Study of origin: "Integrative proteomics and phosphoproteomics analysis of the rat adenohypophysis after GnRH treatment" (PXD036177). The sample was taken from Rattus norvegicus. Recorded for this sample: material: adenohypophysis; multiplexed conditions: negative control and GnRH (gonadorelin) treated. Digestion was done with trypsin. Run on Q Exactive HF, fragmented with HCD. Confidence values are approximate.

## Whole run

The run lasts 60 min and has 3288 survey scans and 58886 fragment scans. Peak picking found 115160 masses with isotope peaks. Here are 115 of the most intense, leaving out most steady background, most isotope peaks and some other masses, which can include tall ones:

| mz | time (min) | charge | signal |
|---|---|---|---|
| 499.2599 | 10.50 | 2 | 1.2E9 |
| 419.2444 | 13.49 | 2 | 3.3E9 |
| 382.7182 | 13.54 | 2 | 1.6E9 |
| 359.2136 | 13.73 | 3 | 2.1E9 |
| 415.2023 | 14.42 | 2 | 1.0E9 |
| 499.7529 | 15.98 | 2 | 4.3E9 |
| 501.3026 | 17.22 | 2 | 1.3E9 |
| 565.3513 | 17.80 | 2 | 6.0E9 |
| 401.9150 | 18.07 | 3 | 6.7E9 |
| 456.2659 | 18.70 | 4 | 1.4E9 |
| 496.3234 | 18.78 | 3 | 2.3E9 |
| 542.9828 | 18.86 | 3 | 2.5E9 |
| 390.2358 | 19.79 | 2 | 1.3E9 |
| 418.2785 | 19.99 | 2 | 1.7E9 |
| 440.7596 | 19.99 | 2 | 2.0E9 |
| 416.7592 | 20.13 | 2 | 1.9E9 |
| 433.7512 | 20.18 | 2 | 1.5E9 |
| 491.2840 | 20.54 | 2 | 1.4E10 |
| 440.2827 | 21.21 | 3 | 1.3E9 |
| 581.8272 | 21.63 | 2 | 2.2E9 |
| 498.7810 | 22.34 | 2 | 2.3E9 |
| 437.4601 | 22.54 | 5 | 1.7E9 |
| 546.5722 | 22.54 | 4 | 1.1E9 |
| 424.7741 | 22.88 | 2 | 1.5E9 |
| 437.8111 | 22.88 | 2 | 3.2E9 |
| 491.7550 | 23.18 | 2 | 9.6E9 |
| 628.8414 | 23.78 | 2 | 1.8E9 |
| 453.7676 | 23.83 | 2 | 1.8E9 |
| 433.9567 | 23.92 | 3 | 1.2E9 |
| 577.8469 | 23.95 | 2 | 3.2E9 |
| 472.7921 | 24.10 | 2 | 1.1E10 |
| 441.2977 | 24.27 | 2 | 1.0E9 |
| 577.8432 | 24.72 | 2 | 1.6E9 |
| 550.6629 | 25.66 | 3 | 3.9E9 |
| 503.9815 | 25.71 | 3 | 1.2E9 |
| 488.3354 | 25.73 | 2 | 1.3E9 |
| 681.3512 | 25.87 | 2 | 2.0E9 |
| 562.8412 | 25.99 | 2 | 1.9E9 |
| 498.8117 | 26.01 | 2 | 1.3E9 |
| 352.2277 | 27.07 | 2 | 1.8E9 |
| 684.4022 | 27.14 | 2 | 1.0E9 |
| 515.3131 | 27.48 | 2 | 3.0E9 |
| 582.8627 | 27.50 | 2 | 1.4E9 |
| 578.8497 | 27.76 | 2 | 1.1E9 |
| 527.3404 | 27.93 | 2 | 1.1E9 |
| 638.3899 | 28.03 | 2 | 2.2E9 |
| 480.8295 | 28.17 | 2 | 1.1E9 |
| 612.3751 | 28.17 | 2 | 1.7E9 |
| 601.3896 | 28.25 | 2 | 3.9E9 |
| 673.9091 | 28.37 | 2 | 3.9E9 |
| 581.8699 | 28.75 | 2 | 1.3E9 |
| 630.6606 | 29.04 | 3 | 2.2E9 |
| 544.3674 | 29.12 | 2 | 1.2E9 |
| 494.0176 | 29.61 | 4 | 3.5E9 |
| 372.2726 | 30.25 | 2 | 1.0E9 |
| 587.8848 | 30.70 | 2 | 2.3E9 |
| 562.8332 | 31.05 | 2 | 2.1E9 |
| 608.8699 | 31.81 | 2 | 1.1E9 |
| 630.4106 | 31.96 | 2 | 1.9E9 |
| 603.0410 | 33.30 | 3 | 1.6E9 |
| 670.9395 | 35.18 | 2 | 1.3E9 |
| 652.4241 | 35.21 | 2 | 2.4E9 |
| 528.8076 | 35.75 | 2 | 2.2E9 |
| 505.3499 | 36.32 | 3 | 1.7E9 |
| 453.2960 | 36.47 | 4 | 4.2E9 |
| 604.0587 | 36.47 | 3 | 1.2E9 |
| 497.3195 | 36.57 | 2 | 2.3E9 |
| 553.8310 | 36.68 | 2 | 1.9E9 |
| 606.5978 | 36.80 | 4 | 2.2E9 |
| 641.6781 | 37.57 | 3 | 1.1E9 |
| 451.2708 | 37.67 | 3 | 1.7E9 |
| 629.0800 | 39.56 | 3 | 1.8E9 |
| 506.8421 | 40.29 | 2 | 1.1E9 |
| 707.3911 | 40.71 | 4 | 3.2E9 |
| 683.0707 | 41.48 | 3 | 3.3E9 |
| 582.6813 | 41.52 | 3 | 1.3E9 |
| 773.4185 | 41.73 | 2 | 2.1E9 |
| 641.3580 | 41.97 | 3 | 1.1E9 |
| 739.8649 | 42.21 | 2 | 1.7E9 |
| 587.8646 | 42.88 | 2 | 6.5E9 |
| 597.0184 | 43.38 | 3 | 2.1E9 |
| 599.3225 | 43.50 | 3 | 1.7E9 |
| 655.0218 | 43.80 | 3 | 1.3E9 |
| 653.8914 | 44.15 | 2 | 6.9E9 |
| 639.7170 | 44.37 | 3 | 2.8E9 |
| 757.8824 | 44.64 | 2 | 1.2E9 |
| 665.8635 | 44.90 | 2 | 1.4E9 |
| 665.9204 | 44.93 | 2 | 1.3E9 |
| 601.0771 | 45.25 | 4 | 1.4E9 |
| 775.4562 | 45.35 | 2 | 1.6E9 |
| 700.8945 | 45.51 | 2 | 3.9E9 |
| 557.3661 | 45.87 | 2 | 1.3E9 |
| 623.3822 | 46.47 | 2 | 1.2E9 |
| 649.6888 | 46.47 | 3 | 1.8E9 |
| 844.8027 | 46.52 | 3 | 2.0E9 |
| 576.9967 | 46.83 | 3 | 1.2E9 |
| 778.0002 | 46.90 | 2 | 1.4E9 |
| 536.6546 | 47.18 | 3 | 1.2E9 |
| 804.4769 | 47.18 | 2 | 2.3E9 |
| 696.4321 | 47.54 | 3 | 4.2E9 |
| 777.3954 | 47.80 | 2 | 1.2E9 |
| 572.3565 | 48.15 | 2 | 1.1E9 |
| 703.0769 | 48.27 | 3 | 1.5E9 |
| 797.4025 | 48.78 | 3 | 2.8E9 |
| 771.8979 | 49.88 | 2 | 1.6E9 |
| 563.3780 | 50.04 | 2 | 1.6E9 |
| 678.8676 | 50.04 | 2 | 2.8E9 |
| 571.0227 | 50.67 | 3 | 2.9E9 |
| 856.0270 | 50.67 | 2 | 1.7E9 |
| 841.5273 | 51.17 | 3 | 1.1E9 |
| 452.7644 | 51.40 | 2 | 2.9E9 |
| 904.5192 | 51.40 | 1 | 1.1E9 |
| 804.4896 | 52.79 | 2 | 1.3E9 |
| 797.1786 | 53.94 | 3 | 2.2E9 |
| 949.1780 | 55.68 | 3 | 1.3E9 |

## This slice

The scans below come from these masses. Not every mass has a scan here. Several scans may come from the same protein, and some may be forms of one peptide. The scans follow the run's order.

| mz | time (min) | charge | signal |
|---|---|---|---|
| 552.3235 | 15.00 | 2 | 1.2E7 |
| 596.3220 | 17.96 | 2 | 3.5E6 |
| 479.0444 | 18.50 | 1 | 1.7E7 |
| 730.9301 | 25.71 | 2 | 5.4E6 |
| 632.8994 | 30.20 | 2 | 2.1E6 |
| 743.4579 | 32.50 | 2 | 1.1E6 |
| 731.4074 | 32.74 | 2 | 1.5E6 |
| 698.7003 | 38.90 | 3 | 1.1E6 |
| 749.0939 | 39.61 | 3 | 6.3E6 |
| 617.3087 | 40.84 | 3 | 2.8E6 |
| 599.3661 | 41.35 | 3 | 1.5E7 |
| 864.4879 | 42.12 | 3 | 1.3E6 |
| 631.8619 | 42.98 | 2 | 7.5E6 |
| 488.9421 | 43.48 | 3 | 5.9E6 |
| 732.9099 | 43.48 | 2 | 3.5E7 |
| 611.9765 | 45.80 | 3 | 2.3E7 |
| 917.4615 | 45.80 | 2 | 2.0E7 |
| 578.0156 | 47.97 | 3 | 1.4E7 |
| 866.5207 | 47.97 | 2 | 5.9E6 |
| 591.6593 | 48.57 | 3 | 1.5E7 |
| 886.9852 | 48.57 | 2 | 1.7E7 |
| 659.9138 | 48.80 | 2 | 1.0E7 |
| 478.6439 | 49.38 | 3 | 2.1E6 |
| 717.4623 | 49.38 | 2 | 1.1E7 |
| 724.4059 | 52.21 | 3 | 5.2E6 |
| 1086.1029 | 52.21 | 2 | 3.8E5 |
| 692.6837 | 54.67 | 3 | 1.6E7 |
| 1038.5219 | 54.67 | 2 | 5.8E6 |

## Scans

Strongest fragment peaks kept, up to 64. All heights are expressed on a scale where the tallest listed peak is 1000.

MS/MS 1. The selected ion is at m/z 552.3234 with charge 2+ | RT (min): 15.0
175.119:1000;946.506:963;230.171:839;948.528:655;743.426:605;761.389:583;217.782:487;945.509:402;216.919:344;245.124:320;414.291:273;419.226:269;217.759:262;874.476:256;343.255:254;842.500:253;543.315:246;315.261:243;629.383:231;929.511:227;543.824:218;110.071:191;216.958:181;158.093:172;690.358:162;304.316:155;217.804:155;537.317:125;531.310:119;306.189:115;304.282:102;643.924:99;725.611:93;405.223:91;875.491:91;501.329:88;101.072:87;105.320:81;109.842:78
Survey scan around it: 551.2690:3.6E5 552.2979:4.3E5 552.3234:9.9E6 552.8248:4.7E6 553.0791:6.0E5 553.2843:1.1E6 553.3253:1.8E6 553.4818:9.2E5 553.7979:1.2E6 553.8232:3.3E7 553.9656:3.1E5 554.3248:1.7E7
Identified fragments:
101.07  Imm-Q
158.09  y1-17
175.12  y1
230.17  intact tag
245.12  y2-17
315.26  a1
343.26  b1
414.29  b2
501.33  b3
543.32  p-18^2
629.38  b4
690.36  y6
743.43  b5
761.39  y7
842.50  b6
929.51  b7
Shortlist:
* [TMT6plex]-LASQNVSR (confidence 0.99)

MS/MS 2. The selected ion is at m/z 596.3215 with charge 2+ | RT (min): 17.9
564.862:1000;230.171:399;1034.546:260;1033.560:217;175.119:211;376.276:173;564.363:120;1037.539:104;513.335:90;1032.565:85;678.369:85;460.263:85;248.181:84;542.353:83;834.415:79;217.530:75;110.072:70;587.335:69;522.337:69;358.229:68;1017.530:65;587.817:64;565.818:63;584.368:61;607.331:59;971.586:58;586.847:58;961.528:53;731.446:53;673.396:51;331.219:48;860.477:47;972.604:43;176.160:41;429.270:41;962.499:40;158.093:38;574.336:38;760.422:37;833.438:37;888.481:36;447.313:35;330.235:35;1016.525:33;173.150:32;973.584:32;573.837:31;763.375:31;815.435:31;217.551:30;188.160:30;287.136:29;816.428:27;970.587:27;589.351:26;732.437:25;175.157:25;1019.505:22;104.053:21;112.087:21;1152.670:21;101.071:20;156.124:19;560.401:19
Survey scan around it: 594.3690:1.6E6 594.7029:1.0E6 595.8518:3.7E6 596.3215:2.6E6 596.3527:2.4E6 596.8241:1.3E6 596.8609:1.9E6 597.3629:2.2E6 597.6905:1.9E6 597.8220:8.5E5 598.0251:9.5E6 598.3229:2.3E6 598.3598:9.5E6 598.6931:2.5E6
Identified fragments:
101.07  Imm-Q
104.05  Imm-M
112.09  Imm-R-17
158.09  y1-17
175.12  y1
230.17  intact tag
287.14  y2-17
330.24  a1
358.23  b1
429.27  b2
542.35  b3
587.82  p-17^2
673.40  b4
760.42  b5
763.38  y6
834.42  y7
888.48  b6
1017.53  b7
Shortlist:
* [TMT6plex]-QALMSQER (confidence 0.99)

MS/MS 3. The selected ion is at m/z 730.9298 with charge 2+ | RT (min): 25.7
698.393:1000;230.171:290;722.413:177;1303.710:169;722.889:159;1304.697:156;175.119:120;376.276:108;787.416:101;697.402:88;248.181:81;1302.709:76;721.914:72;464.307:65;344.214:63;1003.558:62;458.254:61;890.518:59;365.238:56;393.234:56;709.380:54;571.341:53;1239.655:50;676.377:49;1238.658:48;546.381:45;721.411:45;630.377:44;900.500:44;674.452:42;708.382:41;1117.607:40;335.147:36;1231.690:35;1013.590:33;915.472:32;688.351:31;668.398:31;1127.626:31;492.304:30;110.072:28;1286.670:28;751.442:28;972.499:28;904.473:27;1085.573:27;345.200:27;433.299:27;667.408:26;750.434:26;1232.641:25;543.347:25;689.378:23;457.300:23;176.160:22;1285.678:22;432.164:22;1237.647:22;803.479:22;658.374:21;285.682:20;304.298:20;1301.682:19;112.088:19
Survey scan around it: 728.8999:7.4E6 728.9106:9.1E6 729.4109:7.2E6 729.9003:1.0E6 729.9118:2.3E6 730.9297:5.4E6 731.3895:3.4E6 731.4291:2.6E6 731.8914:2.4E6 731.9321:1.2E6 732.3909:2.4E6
Identified fragments:
230.17  intact tag
344.21  b1
376.28  y1
393.23  y5-18^2
458.25  b2
543.35  a3
546.38  y3
571.34  b3
630.38  a4
658.37  b4
674.45  y4
721.91  p-18^2
722.41  p-17^2
787.42  b5
803.48  y5
890.52  y6
915.47  b6
972.50  b7
1085.57  b8
Shortlist:
* [TMT6plex]-NNLSEQGLK[TMT6plex] (confidence 0.99)

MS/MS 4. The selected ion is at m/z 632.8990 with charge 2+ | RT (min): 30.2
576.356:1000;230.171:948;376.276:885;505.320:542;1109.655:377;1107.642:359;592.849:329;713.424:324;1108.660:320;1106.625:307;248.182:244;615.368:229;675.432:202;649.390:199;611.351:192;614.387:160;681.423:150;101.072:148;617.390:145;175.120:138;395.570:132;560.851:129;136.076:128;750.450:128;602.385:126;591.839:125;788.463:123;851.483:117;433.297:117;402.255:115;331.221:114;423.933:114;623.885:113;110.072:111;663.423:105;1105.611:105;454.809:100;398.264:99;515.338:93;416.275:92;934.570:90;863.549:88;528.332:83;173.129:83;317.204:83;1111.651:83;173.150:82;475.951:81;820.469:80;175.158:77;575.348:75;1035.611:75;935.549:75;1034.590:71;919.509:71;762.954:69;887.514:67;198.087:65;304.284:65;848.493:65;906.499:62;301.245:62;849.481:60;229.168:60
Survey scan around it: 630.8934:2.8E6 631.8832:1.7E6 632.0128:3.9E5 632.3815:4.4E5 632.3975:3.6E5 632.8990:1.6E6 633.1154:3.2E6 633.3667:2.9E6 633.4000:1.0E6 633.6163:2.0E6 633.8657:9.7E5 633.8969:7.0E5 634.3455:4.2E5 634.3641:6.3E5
Identified fragments:
230.17  intact tag
331.22  b1
376.28  y1
402.26  b2
515.34  b3
623.89  p-18^2
663.42  y4
750.45  y5
863.55  y6
934.57  y7
Shortlist:
* [TMT6plex]-TALSSSLK[TMT6plex] (confidence 0.98)

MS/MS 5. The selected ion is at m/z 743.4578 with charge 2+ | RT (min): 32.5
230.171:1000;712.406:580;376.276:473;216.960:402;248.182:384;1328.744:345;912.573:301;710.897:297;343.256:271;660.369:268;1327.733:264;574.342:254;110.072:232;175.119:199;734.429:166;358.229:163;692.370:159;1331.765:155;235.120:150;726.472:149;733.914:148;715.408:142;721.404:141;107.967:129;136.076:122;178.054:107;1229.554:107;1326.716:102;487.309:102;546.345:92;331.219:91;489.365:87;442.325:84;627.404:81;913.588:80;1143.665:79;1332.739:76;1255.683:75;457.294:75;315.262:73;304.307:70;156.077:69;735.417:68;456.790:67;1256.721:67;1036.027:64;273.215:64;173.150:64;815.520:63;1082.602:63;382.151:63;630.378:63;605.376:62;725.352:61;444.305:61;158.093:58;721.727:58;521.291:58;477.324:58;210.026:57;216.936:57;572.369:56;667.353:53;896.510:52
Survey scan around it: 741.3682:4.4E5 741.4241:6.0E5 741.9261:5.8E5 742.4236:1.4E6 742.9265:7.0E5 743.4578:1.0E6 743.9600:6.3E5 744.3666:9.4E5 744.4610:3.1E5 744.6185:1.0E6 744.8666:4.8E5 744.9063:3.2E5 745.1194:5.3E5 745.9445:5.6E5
Identified fragments:
230.17  intact tag
315.26  a1
343.26  b1
376.28  y1
456.79  y6^2
457.29  y6^2 iso1
487.31  b3
489.37  y2
546.35  a4
574.34  b4
815.52  y5
896.51  b7
912.57  y6
1143.67  y9
Shortlist:
* [TMT6plex]-LGSSPPQTLK[TMT6plex] (confidence 0.99)

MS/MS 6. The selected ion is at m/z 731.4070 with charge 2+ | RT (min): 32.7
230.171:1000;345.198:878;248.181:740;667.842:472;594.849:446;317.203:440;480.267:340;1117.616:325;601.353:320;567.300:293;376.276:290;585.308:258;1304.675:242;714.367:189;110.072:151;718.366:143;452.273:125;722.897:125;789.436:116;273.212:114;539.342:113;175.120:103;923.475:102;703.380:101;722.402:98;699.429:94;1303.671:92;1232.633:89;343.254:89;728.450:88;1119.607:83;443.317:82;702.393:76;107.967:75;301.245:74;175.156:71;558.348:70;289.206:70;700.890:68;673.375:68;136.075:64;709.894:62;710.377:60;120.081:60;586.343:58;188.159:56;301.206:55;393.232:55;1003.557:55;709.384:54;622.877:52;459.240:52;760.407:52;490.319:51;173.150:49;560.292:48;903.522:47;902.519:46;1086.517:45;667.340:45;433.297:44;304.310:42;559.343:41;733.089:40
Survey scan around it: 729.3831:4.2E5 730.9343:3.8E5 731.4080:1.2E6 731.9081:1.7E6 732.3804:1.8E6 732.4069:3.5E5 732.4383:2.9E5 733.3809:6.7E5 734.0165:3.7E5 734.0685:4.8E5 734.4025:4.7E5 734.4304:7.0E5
Identified fragments:
136.08  Imm-Y
230.17  intact tag
317.20  a1
345.20  b1
376.28  y1
459.24  b2
539.34  y2
560.29  b3
673.38  b4
702.39  y3
722.40  p-18^2
722.90  p-17^2
760.41  b5
789.44  y4
902.52  y5
903.52  y5 iso1
923.48  b6
1003.56  y6
1086.52  b7
1117.62  y7
Shortlist:
* [TMT6plex]-N[Deamidated]NTLSYYK[TMT6plex] (confidence 0.99)

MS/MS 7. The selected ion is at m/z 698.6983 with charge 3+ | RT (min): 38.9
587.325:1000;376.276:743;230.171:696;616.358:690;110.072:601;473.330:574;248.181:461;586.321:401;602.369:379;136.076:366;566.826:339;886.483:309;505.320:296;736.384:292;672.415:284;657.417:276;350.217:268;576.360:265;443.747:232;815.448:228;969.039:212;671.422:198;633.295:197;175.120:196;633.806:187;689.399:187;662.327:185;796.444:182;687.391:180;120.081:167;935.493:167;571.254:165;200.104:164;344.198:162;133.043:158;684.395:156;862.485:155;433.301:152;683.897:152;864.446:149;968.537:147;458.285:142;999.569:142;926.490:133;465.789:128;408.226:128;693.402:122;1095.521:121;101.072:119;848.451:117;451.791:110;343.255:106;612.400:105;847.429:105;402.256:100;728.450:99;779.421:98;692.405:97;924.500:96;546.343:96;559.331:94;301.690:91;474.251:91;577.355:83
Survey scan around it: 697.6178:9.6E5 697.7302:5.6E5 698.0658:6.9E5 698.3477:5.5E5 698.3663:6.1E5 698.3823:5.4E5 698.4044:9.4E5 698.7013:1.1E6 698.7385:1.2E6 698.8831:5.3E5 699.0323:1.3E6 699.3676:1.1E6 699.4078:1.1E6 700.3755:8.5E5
Identified fragments:
101.07  Imm-Q
133.04  Imm-C(cam)
230.17  intact tag
376.28  y1
505.32  y2
559.33  y3-17
576.36  y3
616.36  b4
687.39  b5
736.38  y4
815.45  b6
847.43  y5-17
864.45  y5
886.48  b7
935.49  y6
999.57  b8
1095.52  y7
Shortlist:
* [TMT6plex]-ADTVAQALC[Carbamidomethyl]AQC[Carbamidomethyl]AEK[TMT6plex] (confidence 0.98)

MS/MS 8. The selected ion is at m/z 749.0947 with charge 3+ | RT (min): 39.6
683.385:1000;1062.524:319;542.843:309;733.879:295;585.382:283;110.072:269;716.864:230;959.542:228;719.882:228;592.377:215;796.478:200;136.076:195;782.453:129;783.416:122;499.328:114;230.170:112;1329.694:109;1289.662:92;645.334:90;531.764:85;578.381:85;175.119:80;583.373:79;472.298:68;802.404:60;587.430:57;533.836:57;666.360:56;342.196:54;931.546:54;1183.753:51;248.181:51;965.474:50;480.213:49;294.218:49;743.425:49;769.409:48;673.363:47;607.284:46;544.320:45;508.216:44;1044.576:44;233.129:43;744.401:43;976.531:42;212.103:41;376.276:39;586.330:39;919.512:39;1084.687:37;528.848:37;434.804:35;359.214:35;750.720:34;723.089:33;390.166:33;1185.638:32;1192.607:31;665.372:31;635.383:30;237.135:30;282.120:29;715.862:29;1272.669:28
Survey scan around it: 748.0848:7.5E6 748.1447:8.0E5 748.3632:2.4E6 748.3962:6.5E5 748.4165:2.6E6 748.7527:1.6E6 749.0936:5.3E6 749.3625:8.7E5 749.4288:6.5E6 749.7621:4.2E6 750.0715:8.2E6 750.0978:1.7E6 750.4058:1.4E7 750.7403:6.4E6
Identified fragments:
136.08  Imm-Y
175.12  y1
230.17  intact tag
294.22  b1^2
390.17  int(PYE)
434.80  b4^2
499.33  b5^2
531.76  y9^2
533.84  b6-18^2
542.84  b6^2
544.32  y5
583.37  b7-18^2
587.43  b1
592.38  b7^2
673.36  y6
743.43  p-17^3
802.40  y7
965.47  y8
1062.52  y9
1084.69  b6
1183.75  b7
Shortlist:
* [TMT6plex]-K[TMT6plex]PLAESVPYEEALANR (confidence 0.99)
Probably co-isolated: [TMT6plex]-EILPNYPESGHVPPLSGGR (3+), giving b2 472.30, b3 585.38, y6 586.33, y7 683.39, y8 782.45, b5 796.48, y9 919.51, b6 959.54, y10 976.53, b8 1185.64, y12 1192.61, b9 1272.67, y13 1289.66, b10 1329.69

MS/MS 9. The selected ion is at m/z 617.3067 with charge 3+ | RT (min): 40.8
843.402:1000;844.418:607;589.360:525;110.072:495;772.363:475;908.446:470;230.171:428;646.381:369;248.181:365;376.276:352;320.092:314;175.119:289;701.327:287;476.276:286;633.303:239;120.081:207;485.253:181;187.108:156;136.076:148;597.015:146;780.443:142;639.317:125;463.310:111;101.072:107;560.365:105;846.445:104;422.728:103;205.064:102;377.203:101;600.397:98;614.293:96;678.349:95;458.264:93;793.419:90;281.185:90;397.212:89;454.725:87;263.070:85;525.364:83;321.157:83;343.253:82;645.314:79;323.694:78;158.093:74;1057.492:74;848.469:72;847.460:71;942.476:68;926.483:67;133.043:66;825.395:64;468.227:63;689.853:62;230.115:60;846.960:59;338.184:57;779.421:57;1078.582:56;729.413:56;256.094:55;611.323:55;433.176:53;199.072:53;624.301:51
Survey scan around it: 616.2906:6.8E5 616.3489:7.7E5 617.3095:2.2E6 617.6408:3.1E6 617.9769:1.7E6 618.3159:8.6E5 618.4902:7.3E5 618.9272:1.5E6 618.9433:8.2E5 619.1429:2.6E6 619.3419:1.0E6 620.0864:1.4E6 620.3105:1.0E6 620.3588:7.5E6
Identified fragments:
120.08  Imm-F
136.08  Imm-Y
158.09  y1-17
175.12  y1
205.06  int(GM[Oxidation])
230.12  int(AAS)
230.17  intact tag
263.07  int(M[Oxidation]D)
320.09  int(GM[Oxidation]D)
321.16  y2-17
338.18  y2
377.20  b1
433.18  int(IGM[Oxidation]D)
458.26  b2-18
468.23  y3-17
476.28  b2
485.25  y3
525.36  b3-64
589.36  b3
614.29  y4
646.38  b4
701.33  y5
729.41  b5-64
772.36  y6
793.42  b5
825.40  y7-18
843.40  y7
908.45  b6
942.48  y8
1057.49  y9
Shortlist:
* [TMT6plex]-M[Oxidation]VIGM[Oxidation]DVAASEFYR (confidence 0.99)

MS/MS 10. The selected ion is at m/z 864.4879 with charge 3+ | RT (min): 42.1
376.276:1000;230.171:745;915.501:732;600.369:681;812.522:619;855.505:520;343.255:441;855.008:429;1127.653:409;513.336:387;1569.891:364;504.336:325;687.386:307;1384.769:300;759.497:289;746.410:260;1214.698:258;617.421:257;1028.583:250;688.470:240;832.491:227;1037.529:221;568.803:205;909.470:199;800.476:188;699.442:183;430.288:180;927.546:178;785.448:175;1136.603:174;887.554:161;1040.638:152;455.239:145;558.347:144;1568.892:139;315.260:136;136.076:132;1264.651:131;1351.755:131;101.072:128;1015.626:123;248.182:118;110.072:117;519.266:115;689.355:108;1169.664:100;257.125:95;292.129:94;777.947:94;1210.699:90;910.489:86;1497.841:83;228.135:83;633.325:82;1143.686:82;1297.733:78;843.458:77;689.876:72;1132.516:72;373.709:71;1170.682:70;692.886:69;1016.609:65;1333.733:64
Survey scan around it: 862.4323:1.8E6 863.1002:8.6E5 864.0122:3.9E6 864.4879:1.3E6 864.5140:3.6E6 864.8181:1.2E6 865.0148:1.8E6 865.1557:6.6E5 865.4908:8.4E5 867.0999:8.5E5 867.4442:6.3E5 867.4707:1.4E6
Identified fragments:
101.07  Imm-Q
136.08  Imm-Y
230.17  intact tag
376.28  y1
504.34  y2
617.42  y3
633.33  b3
746.41  b4
759.50  y5
887.55  y6
909.47  b5
1015.63  y7
1037.53  b6
1136.60  b7
1143.69  y8
1214.70  y9
1264.65  b8
Shortlist:
* [TMT6plex]-M[Oxidation]QQLYQVQLAQQQAALQK[TMT6plex] (confidence 0.99)

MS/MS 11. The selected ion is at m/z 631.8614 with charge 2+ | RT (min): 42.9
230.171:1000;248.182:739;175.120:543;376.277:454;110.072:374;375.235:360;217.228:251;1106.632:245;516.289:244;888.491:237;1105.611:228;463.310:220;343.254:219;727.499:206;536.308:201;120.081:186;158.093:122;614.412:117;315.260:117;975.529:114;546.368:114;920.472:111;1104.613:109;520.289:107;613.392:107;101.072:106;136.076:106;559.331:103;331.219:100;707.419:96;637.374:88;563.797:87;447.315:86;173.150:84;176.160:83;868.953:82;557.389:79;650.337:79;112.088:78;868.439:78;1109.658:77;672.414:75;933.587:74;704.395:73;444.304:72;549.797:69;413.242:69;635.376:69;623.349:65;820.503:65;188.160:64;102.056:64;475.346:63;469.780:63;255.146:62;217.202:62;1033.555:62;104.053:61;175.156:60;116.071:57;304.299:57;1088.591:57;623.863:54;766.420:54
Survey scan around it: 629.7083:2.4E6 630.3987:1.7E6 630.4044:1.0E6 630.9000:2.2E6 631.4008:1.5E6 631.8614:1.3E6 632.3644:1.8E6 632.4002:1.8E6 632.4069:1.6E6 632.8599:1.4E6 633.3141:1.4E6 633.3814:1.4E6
Identified fragments:
102.06  Imm-E
112.09  Imm-R-17
158.09  y1-17
175.12  y1
230.17  intact tag
315.26  a1
343.25  b1
375.24  y3
559.33  b3
623.35  p-17^2
672.41  b4
704.40  y6
888.49  b6
920.47  y8
975.53  b7
Shortlist:
* [TMT6plex]-LSELTDSLR (confidence 0.98)

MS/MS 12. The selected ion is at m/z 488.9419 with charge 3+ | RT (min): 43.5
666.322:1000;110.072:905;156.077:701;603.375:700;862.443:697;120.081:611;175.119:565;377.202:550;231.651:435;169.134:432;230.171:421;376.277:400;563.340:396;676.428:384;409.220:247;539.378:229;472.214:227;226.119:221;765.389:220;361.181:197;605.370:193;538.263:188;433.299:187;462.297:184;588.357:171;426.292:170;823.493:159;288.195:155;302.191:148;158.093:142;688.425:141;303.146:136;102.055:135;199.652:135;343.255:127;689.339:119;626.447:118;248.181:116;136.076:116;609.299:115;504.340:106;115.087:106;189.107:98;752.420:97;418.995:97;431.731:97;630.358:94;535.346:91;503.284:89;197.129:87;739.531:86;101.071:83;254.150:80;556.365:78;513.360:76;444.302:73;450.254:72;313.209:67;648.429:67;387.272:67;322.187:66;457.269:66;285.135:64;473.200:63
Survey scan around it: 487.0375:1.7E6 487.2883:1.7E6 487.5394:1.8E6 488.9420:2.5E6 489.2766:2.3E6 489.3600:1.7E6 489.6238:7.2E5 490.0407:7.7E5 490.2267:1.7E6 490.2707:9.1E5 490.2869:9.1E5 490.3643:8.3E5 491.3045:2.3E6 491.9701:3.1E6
Identified fragments:
102.06  Imm-E
120.08  Imm-F
158.09  y1-17
175.12  y1
230.17  intact tag
254.15  int(PVG)
322.19  y2
409.22  y3
426.29  b2-64
462.30  a2
538.26  y4
539.38  b3-64
603.38  b3
609.30  y5
666.32  y6
765.39  y7
862.44  y8
Shortlist:
* [TMT6plex]-M[Oxidation]ILPVGAESFR (confidence 0.99)

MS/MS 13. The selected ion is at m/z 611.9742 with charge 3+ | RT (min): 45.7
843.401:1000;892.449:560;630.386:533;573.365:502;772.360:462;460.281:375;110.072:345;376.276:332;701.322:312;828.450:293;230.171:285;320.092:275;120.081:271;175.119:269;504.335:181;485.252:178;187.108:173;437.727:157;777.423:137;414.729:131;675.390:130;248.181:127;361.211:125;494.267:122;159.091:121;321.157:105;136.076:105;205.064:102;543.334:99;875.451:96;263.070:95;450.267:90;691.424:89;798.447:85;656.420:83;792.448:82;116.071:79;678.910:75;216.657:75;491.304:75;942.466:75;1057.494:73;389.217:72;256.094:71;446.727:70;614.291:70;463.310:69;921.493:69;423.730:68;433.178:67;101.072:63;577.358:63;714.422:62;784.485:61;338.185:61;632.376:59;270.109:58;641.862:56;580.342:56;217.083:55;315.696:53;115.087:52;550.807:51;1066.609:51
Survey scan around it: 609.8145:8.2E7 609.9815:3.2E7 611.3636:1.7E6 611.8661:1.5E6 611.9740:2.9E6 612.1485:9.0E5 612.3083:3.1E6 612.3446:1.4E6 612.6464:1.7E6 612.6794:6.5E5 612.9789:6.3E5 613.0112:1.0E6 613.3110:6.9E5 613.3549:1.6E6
Against scan 9, the neutral mass is about 16.00 Da lighter. Shared peaks include scan 9's y2, y3, y4, y5, y6, y7, y8 and y9. Shifted by that mass: scan 9's b1 to 361.21, b2 to 460.28, b3 to 573.37, b4 to 630.39, b5 to 777.42.
Identified fragments:
120.08  Imm-F
136.08  Imm-Y
175.12  y1
205.06  int(GM[Oxidation])
217.08  int(SE)
230.17  intact tag
263.07  int(M[Oxidation]D)
320.09  int(GM[Oxidation]D)
321.16  y2-17
338.19  y2
361.21  b1
433.18  int(IGM[Oxidation]D)
460.28  b2
485.25  y3
573.37  b3
614.29  y4
630.39  b4
701.32  y5
772.36  y6
777.42  b5
828.45  b6-64
843.40  y7
892.45  b6
942.47  y8
1057.49  y9
Shortlist:
* [TMT6plex]-MVIGM[Oxidation]DVAASEFYR (confidence 0.99)

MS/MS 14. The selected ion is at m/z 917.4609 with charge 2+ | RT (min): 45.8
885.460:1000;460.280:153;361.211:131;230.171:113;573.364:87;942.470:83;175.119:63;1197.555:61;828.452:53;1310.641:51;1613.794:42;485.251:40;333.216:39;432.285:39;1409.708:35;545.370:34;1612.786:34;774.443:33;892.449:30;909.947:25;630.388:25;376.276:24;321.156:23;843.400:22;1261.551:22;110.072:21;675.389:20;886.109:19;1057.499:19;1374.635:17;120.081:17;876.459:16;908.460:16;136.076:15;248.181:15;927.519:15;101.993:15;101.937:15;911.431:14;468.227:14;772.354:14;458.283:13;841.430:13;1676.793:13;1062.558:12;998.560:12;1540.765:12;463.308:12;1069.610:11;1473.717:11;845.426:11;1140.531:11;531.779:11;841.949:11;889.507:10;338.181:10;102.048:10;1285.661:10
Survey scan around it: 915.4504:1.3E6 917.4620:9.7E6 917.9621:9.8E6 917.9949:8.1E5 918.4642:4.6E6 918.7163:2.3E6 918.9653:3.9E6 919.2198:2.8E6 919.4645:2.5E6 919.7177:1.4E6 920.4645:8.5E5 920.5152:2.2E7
The same neutral mass as scan 13, at another charge and at about the same time. Shared peaks include that scan's b4, b6, y1, y2, y3, y7, y8 and y9.
Identified fragments:
120.08  Imm-F
136.08  Imm-Y
175.12  y1
230.17  intact tag
321.16  y2-17
333.22  a1
338.18  y2
361.21  b1
432.29  a2
460.28  b2
468.23  y3-17
485.25  y3
545.37  a3
573.36  b3
630.39  b4
828.45  b6-64
843.40  y7
885.46  p-64^2
892.45  b6
908.46  p-18^2
927.52  b7-64
942.47  y8
998.56  b8-64
1057.50  y9
1062.56  b8
1140.53  y10-64
1197.56  y11-64
1261.55  y11
1285.66  b11-64
1310.64  y12-64
1374.64  y12
1409.71  y13-64
1473.72  y13
Shortlist:
* [TMT6plex]-MVIGM[Oxidation]DVAASEFYR (confidence 0.99)

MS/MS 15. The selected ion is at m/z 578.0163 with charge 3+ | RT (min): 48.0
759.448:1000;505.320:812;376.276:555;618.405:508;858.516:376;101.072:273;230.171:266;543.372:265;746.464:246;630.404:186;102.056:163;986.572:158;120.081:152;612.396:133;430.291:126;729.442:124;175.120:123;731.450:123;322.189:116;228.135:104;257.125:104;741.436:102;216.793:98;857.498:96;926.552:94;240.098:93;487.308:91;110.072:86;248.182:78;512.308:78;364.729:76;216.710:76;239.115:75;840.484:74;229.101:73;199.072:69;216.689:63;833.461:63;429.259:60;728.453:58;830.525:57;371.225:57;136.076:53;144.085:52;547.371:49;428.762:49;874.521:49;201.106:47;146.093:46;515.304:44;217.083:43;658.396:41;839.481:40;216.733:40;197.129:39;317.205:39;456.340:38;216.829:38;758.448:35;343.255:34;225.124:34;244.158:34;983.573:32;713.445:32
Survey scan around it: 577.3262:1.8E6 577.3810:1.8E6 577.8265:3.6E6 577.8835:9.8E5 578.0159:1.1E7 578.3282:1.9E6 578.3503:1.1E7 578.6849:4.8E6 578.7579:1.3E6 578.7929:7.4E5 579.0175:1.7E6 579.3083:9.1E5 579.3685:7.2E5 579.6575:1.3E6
Identified fragments:
101.07  Imm-Q
102.06  Imm-E
199.07  int(SE-18)
217.08  int(SE)
228.14  int(VQ)
230.17  intact tag
244.16  y2-18^2
257.13  int(QQ)
317.21  b1
364.73  y4-18^2
376.28  y1
428.76  y5-18^2
430.29  b2
487.31  y2-18
505.32  y2
543.37  b3
612.40  b4-18
618.41  y3
630.40  b4
728.45  y4-18
729.44  y4-17
731.45  a5
741.44  b5-18
746.46  y4
759.45  b5
830.53  a6
857.50  y5-17
858.52  b6
874.52  y5
986.57  b7
Shortlist:
* [TMT6plex]-SLLSEVQQLEK[TMT6plex] (confidence 0.99)

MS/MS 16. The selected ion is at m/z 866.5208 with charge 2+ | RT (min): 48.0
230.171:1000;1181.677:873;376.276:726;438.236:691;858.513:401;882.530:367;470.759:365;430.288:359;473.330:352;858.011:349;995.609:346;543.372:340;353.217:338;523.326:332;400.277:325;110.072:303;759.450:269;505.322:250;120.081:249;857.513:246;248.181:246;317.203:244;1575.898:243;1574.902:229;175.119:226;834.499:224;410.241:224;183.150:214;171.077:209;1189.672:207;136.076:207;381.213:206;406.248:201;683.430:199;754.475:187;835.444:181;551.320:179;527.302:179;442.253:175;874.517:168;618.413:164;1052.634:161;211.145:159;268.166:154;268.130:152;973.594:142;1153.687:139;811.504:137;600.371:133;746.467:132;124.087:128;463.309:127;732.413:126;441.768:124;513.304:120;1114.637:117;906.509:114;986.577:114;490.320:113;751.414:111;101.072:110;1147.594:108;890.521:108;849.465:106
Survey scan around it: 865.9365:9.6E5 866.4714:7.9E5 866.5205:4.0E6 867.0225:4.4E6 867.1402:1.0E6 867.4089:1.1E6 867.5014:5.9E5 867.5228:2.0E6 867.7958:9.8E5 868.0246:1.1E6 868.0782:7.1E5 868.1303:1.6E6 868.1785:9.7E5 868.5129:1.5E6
Same neutral mass as scan 15, at another charge and at about the same time. The peaks in common include that scan's b5, b6, b7, y1, y2, y3, y4 and y5.
Identified fragments:
101.07  Imm-Q
230.17  intact tag
317.20  b1
376.28  y1
430.29  b2
505.32  y2
543.37  b3
618.41  y3
746.47  y4
759.45  b5
857.51  p-18^2
858.01  p-17^2
858.51  b6
874.52  y5
973.59  y6
986.58  b7
1114.64  b8
1189.67  y8
Shortlist:
* [TMT6plex]-SLLSEVQQLEK[TMT6plex] (confidence 0.99)

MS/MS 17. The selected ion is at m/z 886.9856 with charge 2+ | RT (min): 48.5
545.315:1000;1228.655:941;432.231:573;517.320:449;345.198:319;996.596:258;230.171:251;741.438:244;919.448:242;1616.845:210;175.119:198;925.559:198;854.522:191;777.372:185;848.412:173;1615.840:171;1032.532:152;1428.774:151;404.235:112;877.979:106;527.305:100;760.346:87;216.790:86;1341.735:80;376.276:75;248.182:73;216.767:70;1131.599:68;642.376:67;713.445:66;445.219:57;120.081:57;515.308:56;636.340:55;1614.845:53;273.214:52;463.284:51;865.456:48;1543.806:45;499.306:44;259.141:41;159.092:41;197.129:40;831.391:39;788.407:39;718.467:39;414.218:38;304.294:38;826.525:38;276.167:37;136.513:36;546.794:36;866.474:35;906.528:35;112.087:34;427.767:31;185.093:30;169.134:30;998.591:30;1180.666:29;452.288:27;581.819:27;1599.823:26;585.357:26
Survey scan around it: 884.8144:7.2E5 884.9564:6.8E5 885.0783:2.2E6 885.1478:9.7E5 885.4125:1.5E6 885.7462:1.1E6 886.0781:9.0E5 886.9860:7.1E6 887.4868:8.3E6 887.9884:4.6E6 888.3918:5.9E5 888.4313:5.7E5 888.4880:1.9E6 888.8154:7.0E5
Identified fragments:
112.09  Imm-R-17
159.09  Imm-W
169.13  int(PV-28)
175.12  y1
185.09  int(PS)
197.13  int(PV)
230.17  intact tag
259.14  y2-17
276.17  y2
345.20  b1
404.24  a2
414.22  b2-18
432.23  b2
445.22  y3-17
452.29  int(PVIAA)
517.32  a3
527.31  b3-18
545.32  b3
713.45  a5
741.44  b5
760.35  y6-17
777.37  y6
826.53  a6
831.39  y7-17
848.41  y7
854.52  b6
877.98  p-18^2
919.45  y8
925.56  b7
996.60  b8
1032.53  y9
1131.60  y10
1228.66  y11
1341.74  y12
1428.77  y13
Shortlist:
* [TMT6plex]-DSLPVIAAPSMWTR (confidence 0.99)

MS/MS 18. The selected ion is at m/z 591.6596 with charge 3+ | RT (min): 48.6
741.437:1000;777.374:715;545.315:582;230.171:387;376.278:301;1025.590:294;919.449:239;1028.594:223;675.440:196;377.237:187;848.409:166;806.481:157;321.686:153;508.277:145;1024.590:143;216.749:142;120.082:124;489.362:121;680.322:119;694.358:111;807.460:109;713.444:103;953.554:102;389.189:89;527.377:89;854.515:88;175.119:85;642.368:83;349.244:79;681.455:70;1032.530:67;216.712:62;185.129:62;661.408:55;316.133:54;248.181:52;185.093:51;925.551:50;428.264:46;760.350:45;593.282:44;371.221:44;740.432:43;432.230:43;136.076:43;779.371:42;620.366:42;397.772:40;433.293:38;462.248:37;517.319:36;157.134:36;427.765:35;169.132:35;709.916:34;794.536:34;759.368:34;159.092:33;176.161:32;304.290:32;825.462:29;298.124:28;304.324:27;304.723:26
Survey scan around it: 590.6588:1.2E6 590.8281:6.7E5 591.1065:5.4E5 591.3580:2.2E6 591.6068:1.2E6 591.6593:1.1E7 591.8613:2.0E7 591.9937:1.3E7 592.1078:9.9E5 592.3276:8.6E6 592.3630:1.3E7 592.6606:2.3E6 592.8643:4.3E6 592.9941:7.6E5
Same neutral mass as scan 17, at another charge and at about the same time. Shared peaks include that scan's b5, b6, b7, y1, y6, y7, y8 and y9.
Identified fragments:
157.13  int(IA-28)
159.09  Imm-W
175.12  y1
185.09  int(PS)
185.13  int(IA)
230.17  intact tag
298.12  int(PSM-18)
316.13  int(PSM)
389.19  y6^2
432.23  b2
462.25  y3
517.32  a3
545.32  b3
593.28  y4
642.37  b4
680.32  y5
713.44  a5
741.44  b5
759.37  y6-18
760.35  y6-17
777.37  y6
848.41  y7
854.52  b6
919.45  y8
925.55  b7
1032.53  y9
Shortlist:
* [TMT6plex]-DSLPVIAAPSMWTR (confidence 0.99)

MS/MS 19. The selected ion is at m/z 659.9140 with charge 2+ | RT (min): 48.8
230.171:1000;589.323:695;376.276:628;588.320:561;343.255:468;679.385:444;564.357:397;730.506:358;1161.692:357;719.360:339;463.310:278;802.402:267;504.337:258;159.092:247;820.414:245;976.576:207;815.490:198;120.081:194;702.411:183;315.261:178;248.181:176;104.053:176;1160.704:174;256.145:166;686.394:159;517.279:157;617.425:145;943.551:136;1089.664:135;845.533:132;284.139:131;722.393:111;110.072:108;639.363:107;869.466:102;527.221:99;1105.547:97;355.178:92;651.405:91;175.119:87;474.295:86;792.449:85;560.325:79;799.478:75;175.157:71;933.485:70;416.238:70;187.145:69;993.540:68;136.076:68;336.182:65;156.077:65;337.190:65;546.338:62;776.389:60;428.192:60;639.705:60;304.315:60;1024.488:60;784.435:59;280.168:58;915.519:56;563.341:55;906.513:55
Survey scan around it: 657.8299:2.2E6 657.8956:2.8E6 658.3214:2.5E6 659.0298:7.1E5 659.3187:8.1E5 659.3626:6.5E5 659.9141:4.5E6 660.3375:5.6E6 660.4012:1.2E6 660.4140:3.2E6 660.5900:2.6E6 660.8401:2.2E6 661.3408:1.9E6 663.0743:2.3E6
Identified fragments:
104.05  Imm-M
230.17  intact tag
315.26  a1
343.26  b1
376.28  y1
474.30  b2
504.34  y2
589.32  b3
617.43  y3
651.41  p-17^2
702.41  b4
730.51  y4
815.49  b5
845.53  y5
943.55  b6
976.58  y6
Shortlist:
* [TMT6plex]-LMDLLQK[TMT6plex] (confidence 0.99)

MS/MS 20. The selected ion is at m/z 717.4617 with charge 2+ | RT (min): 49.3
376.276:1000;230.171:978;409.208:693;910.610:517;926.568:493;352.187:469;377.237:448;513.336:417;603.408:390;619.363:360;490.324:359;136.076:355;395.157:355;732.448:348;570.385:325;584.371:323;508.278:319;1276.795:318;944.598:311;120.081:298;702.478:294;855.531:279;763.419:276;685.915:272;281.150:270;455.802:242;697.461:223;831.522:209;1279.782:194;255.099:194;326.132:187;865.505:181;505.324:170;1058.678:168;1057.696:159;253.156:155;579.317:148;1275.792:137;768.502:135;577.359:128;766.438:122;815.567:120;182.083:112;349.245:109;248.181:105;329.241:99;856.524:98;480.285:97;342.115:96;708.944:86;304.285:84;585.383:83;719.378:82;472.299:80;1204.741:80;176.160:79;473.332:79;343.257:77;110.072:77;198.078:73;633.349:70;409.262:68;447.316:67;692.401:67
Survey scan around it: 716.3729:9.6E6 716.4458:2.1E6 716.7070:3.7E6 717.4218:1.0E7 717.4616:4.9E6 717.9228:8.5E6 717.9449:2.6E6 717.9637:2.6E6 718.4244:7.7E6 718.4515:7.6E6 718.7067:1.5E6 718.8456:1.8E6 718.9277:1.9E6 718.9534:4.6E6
Identified fragments:
120.08  Imm-F
230.17  intact tag
349.25  a1
376.28  y1
377.24  b1
490.32  b2
505.32  y2
603.41  b3
619.36  y3
702.48  b4
708.94  p-17^2
732.45  y4
815.57  b5
831.52  y5
944.60  y6
1057.70  y7
Shortlist:
* [TMT6plex]-FILVLNEK[TMT6plex] (confidence 0.99)

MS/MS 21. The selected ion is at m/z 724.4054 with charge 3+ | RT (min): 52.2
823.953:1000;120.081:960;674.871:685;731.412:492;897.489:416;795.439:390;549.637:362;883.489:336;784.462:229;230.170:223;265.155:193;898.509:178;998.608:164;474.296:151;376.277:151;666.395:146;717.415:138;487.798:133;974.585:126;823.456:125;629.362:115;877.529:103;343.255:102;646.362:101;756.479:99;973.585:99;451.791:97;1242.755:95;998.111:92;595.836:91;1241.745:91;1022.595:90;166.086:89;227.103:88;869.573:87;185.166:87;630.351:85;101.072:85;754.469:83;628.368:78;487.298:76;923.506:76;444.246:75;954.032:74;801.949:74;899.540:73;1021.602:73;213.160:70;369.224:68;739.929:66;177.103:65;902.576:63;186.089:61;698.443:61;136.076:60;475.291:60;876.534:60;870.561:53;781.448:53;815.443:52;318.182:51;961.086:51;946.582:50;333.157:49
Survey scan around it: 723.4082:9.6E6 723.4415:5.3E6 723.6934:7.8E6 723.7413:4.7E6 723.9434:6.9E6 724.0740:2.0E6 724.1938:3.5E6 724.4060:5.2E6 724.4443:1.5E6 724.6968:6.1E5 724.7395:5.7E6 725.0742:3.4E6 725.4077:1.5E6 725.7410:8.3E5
Identified fragments:
101.07  Imm-Q
120.08  Imm-F
166.09  y1
185.17  int(LV-28)
186.09  int(QG)
213.16  int(LV)
230.17  intact tag
265.16  y2
318.18  int(GFL)
333.16  int(QGF)
451.79  b4^2
595.84  b6^2
646.36  b7^2
674.87  b8^2
731.41  b9^2
795.44  b10^2
815.44  b11-17^2
823.95  b11^2
897.49  b12^2
902.58  b4
954.03  b13^2
Shortlist:
* [TMT6plex]-K[TMT6plex]LSDQC[Carbamidomethyl]TGLQGFLVF (confidence 0.99)

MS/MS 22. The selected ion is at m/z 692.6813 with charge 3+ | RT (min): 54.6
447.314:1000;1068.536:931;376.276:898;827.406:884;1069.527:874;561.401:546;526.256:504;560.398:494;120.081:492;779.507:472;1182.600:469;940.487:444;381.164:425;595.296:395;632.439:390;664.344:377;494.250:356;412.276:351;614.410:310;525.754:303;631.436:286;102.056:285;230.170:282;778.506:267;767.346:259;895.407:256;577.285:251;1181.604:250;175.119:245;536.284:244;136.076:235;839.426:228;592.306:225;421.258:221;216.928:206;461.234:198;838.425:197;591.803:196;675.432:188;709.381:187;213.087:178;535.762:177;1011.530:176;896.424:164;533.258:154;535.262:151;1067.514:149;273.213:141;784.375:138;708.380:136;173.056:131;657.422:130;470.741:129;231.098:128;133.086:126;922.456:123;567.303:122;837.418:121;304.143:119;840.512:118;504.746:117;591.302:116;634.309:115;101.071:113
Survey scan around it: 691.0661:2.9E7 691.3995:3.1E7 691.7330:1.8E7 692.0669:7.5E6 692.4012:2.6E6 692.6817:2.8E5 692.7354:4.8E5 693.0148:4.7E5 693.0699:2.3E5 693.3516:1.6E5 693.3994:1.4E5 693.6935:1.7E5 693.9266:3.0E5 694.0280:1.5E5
Identified fragments:
101.07  Imm-Q
120.08  Imm-F
136.08  Imm-Y
175.12  y1
230.17  intact tag
381.16  b1
421.26  y3
494.25  b2
536.28  y4
567.30  a3
577.29  b3-18
595.30  b3
634.31  b4-18
664.34  y5
767.35  b5
827.41  y6
839.43  y15-18^2
895.41  b6
940.49  y7
1011.53  y8
1068.54  y9
Shortlist:
* [TMT6plex]-C[Trioxidation]ITGDQLGALYQDFVR (confidence 0.90)

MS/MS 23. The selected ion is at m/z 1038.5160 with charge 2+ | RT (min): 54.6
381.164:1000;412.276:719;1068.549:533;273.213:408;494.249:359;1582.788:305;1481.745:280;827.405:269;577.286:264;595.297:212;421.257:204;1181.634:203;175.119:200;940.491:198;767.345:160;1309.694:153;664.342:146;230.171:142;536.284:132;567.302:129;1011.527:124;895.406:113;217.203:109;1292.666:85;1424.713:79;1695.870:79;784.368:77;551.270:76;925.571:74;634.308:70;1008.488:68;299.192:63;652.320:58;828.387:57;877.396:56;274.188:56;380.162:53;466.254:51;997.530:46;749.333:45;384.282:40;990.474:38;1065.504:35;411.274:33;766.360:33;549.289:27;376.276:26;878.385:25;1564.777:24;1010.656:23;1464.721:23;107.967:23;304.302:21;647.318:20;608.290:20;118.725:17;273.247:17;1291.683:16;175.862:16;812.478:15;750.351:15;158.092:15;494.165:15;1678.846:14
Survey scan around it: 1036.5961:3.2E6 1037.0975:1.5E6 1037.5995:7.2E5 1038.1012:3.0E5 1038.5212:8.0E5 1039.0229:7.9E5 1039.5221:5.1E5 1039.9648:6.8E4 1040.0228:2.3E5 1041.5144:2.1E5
The same neutral mass as scan 22, at another charge and at about the same time. Recurring here: scan 22's y1, y3, y4, y5, y6, y7, y8 and y9.
Identified fragments:
158.09  y1-17
175.12  y1
230.17  intact tag
274.19  y2
381.16  b1
421.26  y3
466.25  a2
494.25  b2
536.28  y4
567.30  a3
577.29  b3-18
595.30  b3
634.31  b4-18
647.32  y5-17
652.32  b4
664.34  y5
749.33  b5-18
767.35  b5
827.41  y6
877.40  b6-18
878.39  b6-17
895.41  b6
940.49  y7
990.47  b7-18
1008.49  b7
1011.53  y8
1065.50  b8
1068.55  y9
1181.63  y10
1291.68  y11-18
1292.67  y11-17
1309.69  y11
1424.71  y12
1464.72  y13-17
1481.75  y13
1564.78  y14-18
1582.79  y14
1678.85  y15-17
1695.87  y15
Shortlist:
* [TMT6plex]-C[Trioxidation]ITGDQLGALYQDFVR (confidence 0.90)

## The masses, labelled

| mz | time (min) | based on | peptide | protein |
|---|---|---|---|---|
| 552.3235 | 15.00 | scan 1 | [TMT6plex]-LASQNVSR | Ppp1r21 |
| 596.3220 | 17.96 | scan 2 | [TMT6plex]-QALMSQER | Arhgef28 |
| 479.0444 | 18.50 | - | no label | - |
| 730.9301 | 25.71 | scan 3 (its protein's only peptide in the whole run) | [TMT6plex]-NNLSEQGLK[TMT6plex] | Parp10 (rests on one peptide) |
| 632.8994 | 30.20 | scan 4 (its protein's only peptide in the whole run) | [TMT6plex]-TALSSSLK[TMT6plex] | Lipt1 (rests on one peptide) |
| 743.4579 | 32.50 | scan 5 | [TMT6plex]-LGSSPPQTLK[TMT6plex] | Xrcc4 |
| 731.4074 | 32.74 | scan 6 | [TMT6plex]-N[Deamidated]NTLSYYK[TMT6plex] | Cert1 |
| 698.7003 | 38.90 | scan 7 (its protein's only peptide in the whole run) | [TMT6plex]-ADTVAQALC[Carbamidomethyl]AQC[Carbamidomethyl]AEK[TMT6plex] | Rin3 (rests on one peptide) |
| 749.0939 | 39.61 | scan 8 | [TMT6plex]-K[TMT6plex]PLAESVPYEEALANR | Ppp1r21 |
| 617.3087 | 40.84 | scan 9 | [TMT6plex]-M[Oxidation]VIGM[Oxidation]DVAASEFYR | Eno2 |
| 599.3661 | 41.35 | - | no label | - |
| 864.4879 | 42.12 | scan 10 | [TMT6plex]-M[Oxidation]QQLYQVQLAQQQAALQK[TMT6plex] | Acbd3 |
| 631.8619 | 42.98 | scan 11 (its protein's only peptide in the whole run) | [TMT6plex]-LSELTDSLR | Dop1a (rests on one peptide) |
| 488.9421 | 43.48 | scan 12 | [TMT6plex]-M[Oxidation]ILPVGAESFR | Eno2 |
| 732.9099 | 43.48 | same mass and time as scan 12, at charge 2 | [TMT6plex]-M[Oxidation]ILPVGAESFR | Eno2 |
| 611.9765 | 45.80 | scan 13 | [TMT6plex]-MVIGM[Oxidation]DVAASEFYR | Eno2 |
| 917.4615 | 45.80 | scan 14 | [TMT6plex]-MVIGM[Oxidation]DVAASEFYR | Eno2 |
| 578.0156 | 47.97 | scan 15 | [TMT6plex]-SLLSEVQQLEK[TMT6plex] | Xrcc4 |
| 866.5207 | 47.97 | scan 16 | [TMT6plex]-SLLSEVQQLEK[TMT6plex] | Xrcc4 |
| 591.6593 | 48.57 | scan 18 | [TMT6plex]-DSLPVIAAPSMWTR | Acbd3 |
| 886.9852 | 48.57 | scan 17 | [TMT6plex]-DSLPVIAAPSMWTR | Acbd3 |
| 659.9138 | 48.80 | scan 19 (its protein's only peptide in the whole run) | [TMT6plex]-LMDLLQK[TMT6plex] | Ddx41 (rests on one peptide) |
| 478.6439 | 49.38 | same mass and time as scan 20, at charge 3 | [TMT6plex]-FILVLNEK[TMT6plex] | Xrcc4 |
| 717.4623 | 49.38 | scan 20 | [TMT6plex]-FILVLNEK[TMT6plex] | Xrcc4 |
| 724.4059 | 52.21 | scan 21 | [TMT6plex]-K[TMT6plex]LSDQC[Carbamidomethyl]TGLQGFLVF | Tuba4a |
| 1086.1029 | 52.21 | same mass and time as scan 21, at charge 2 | [TMT6plex]-K[TMT6plex]LSDQC[Carbamidomethyl]TGLQGFLVF | Tuba4a |
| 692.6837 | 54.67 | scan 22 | [TMT6plex]-C[Trioxidation]ITGDQLGALYQDFVR | Eno2 |
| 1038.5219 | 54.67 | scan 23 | [TMT6plex]-C[Trioxidation]ITGDQLGALYQDFVR | Eno2 |

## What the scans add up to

- Scans 1 and 8: 2 peptides of Protein phosphatase 1 regulatory subunit 21 (Ppp1r21, F1LYZ8). These scans cover residues 533-548 and 719-726 of its 780 residues.
- Scans 5, 15, 16 and 20: 3 peptides of DNA repair protein XRCC4 (Xrcc4, A0A8I5Y5Z6). These scans cover residues 199-206, 212-222 and 309-318 of its 342 residues.
- Scans 9, 12, 13, 14, 22 and 23: 3 peptides of Gamma-enolase (Eno2, P07323). These scans cover residues 169-179, 240-253 and 270-285 of its 434 residues.
- Scans 10, 17 and 18: 2 peptides of Golgi resident protein GCP60 (Acbd3, Q7TNY6). These scans cover residues 286-303 and 361-374 of its 526 residues.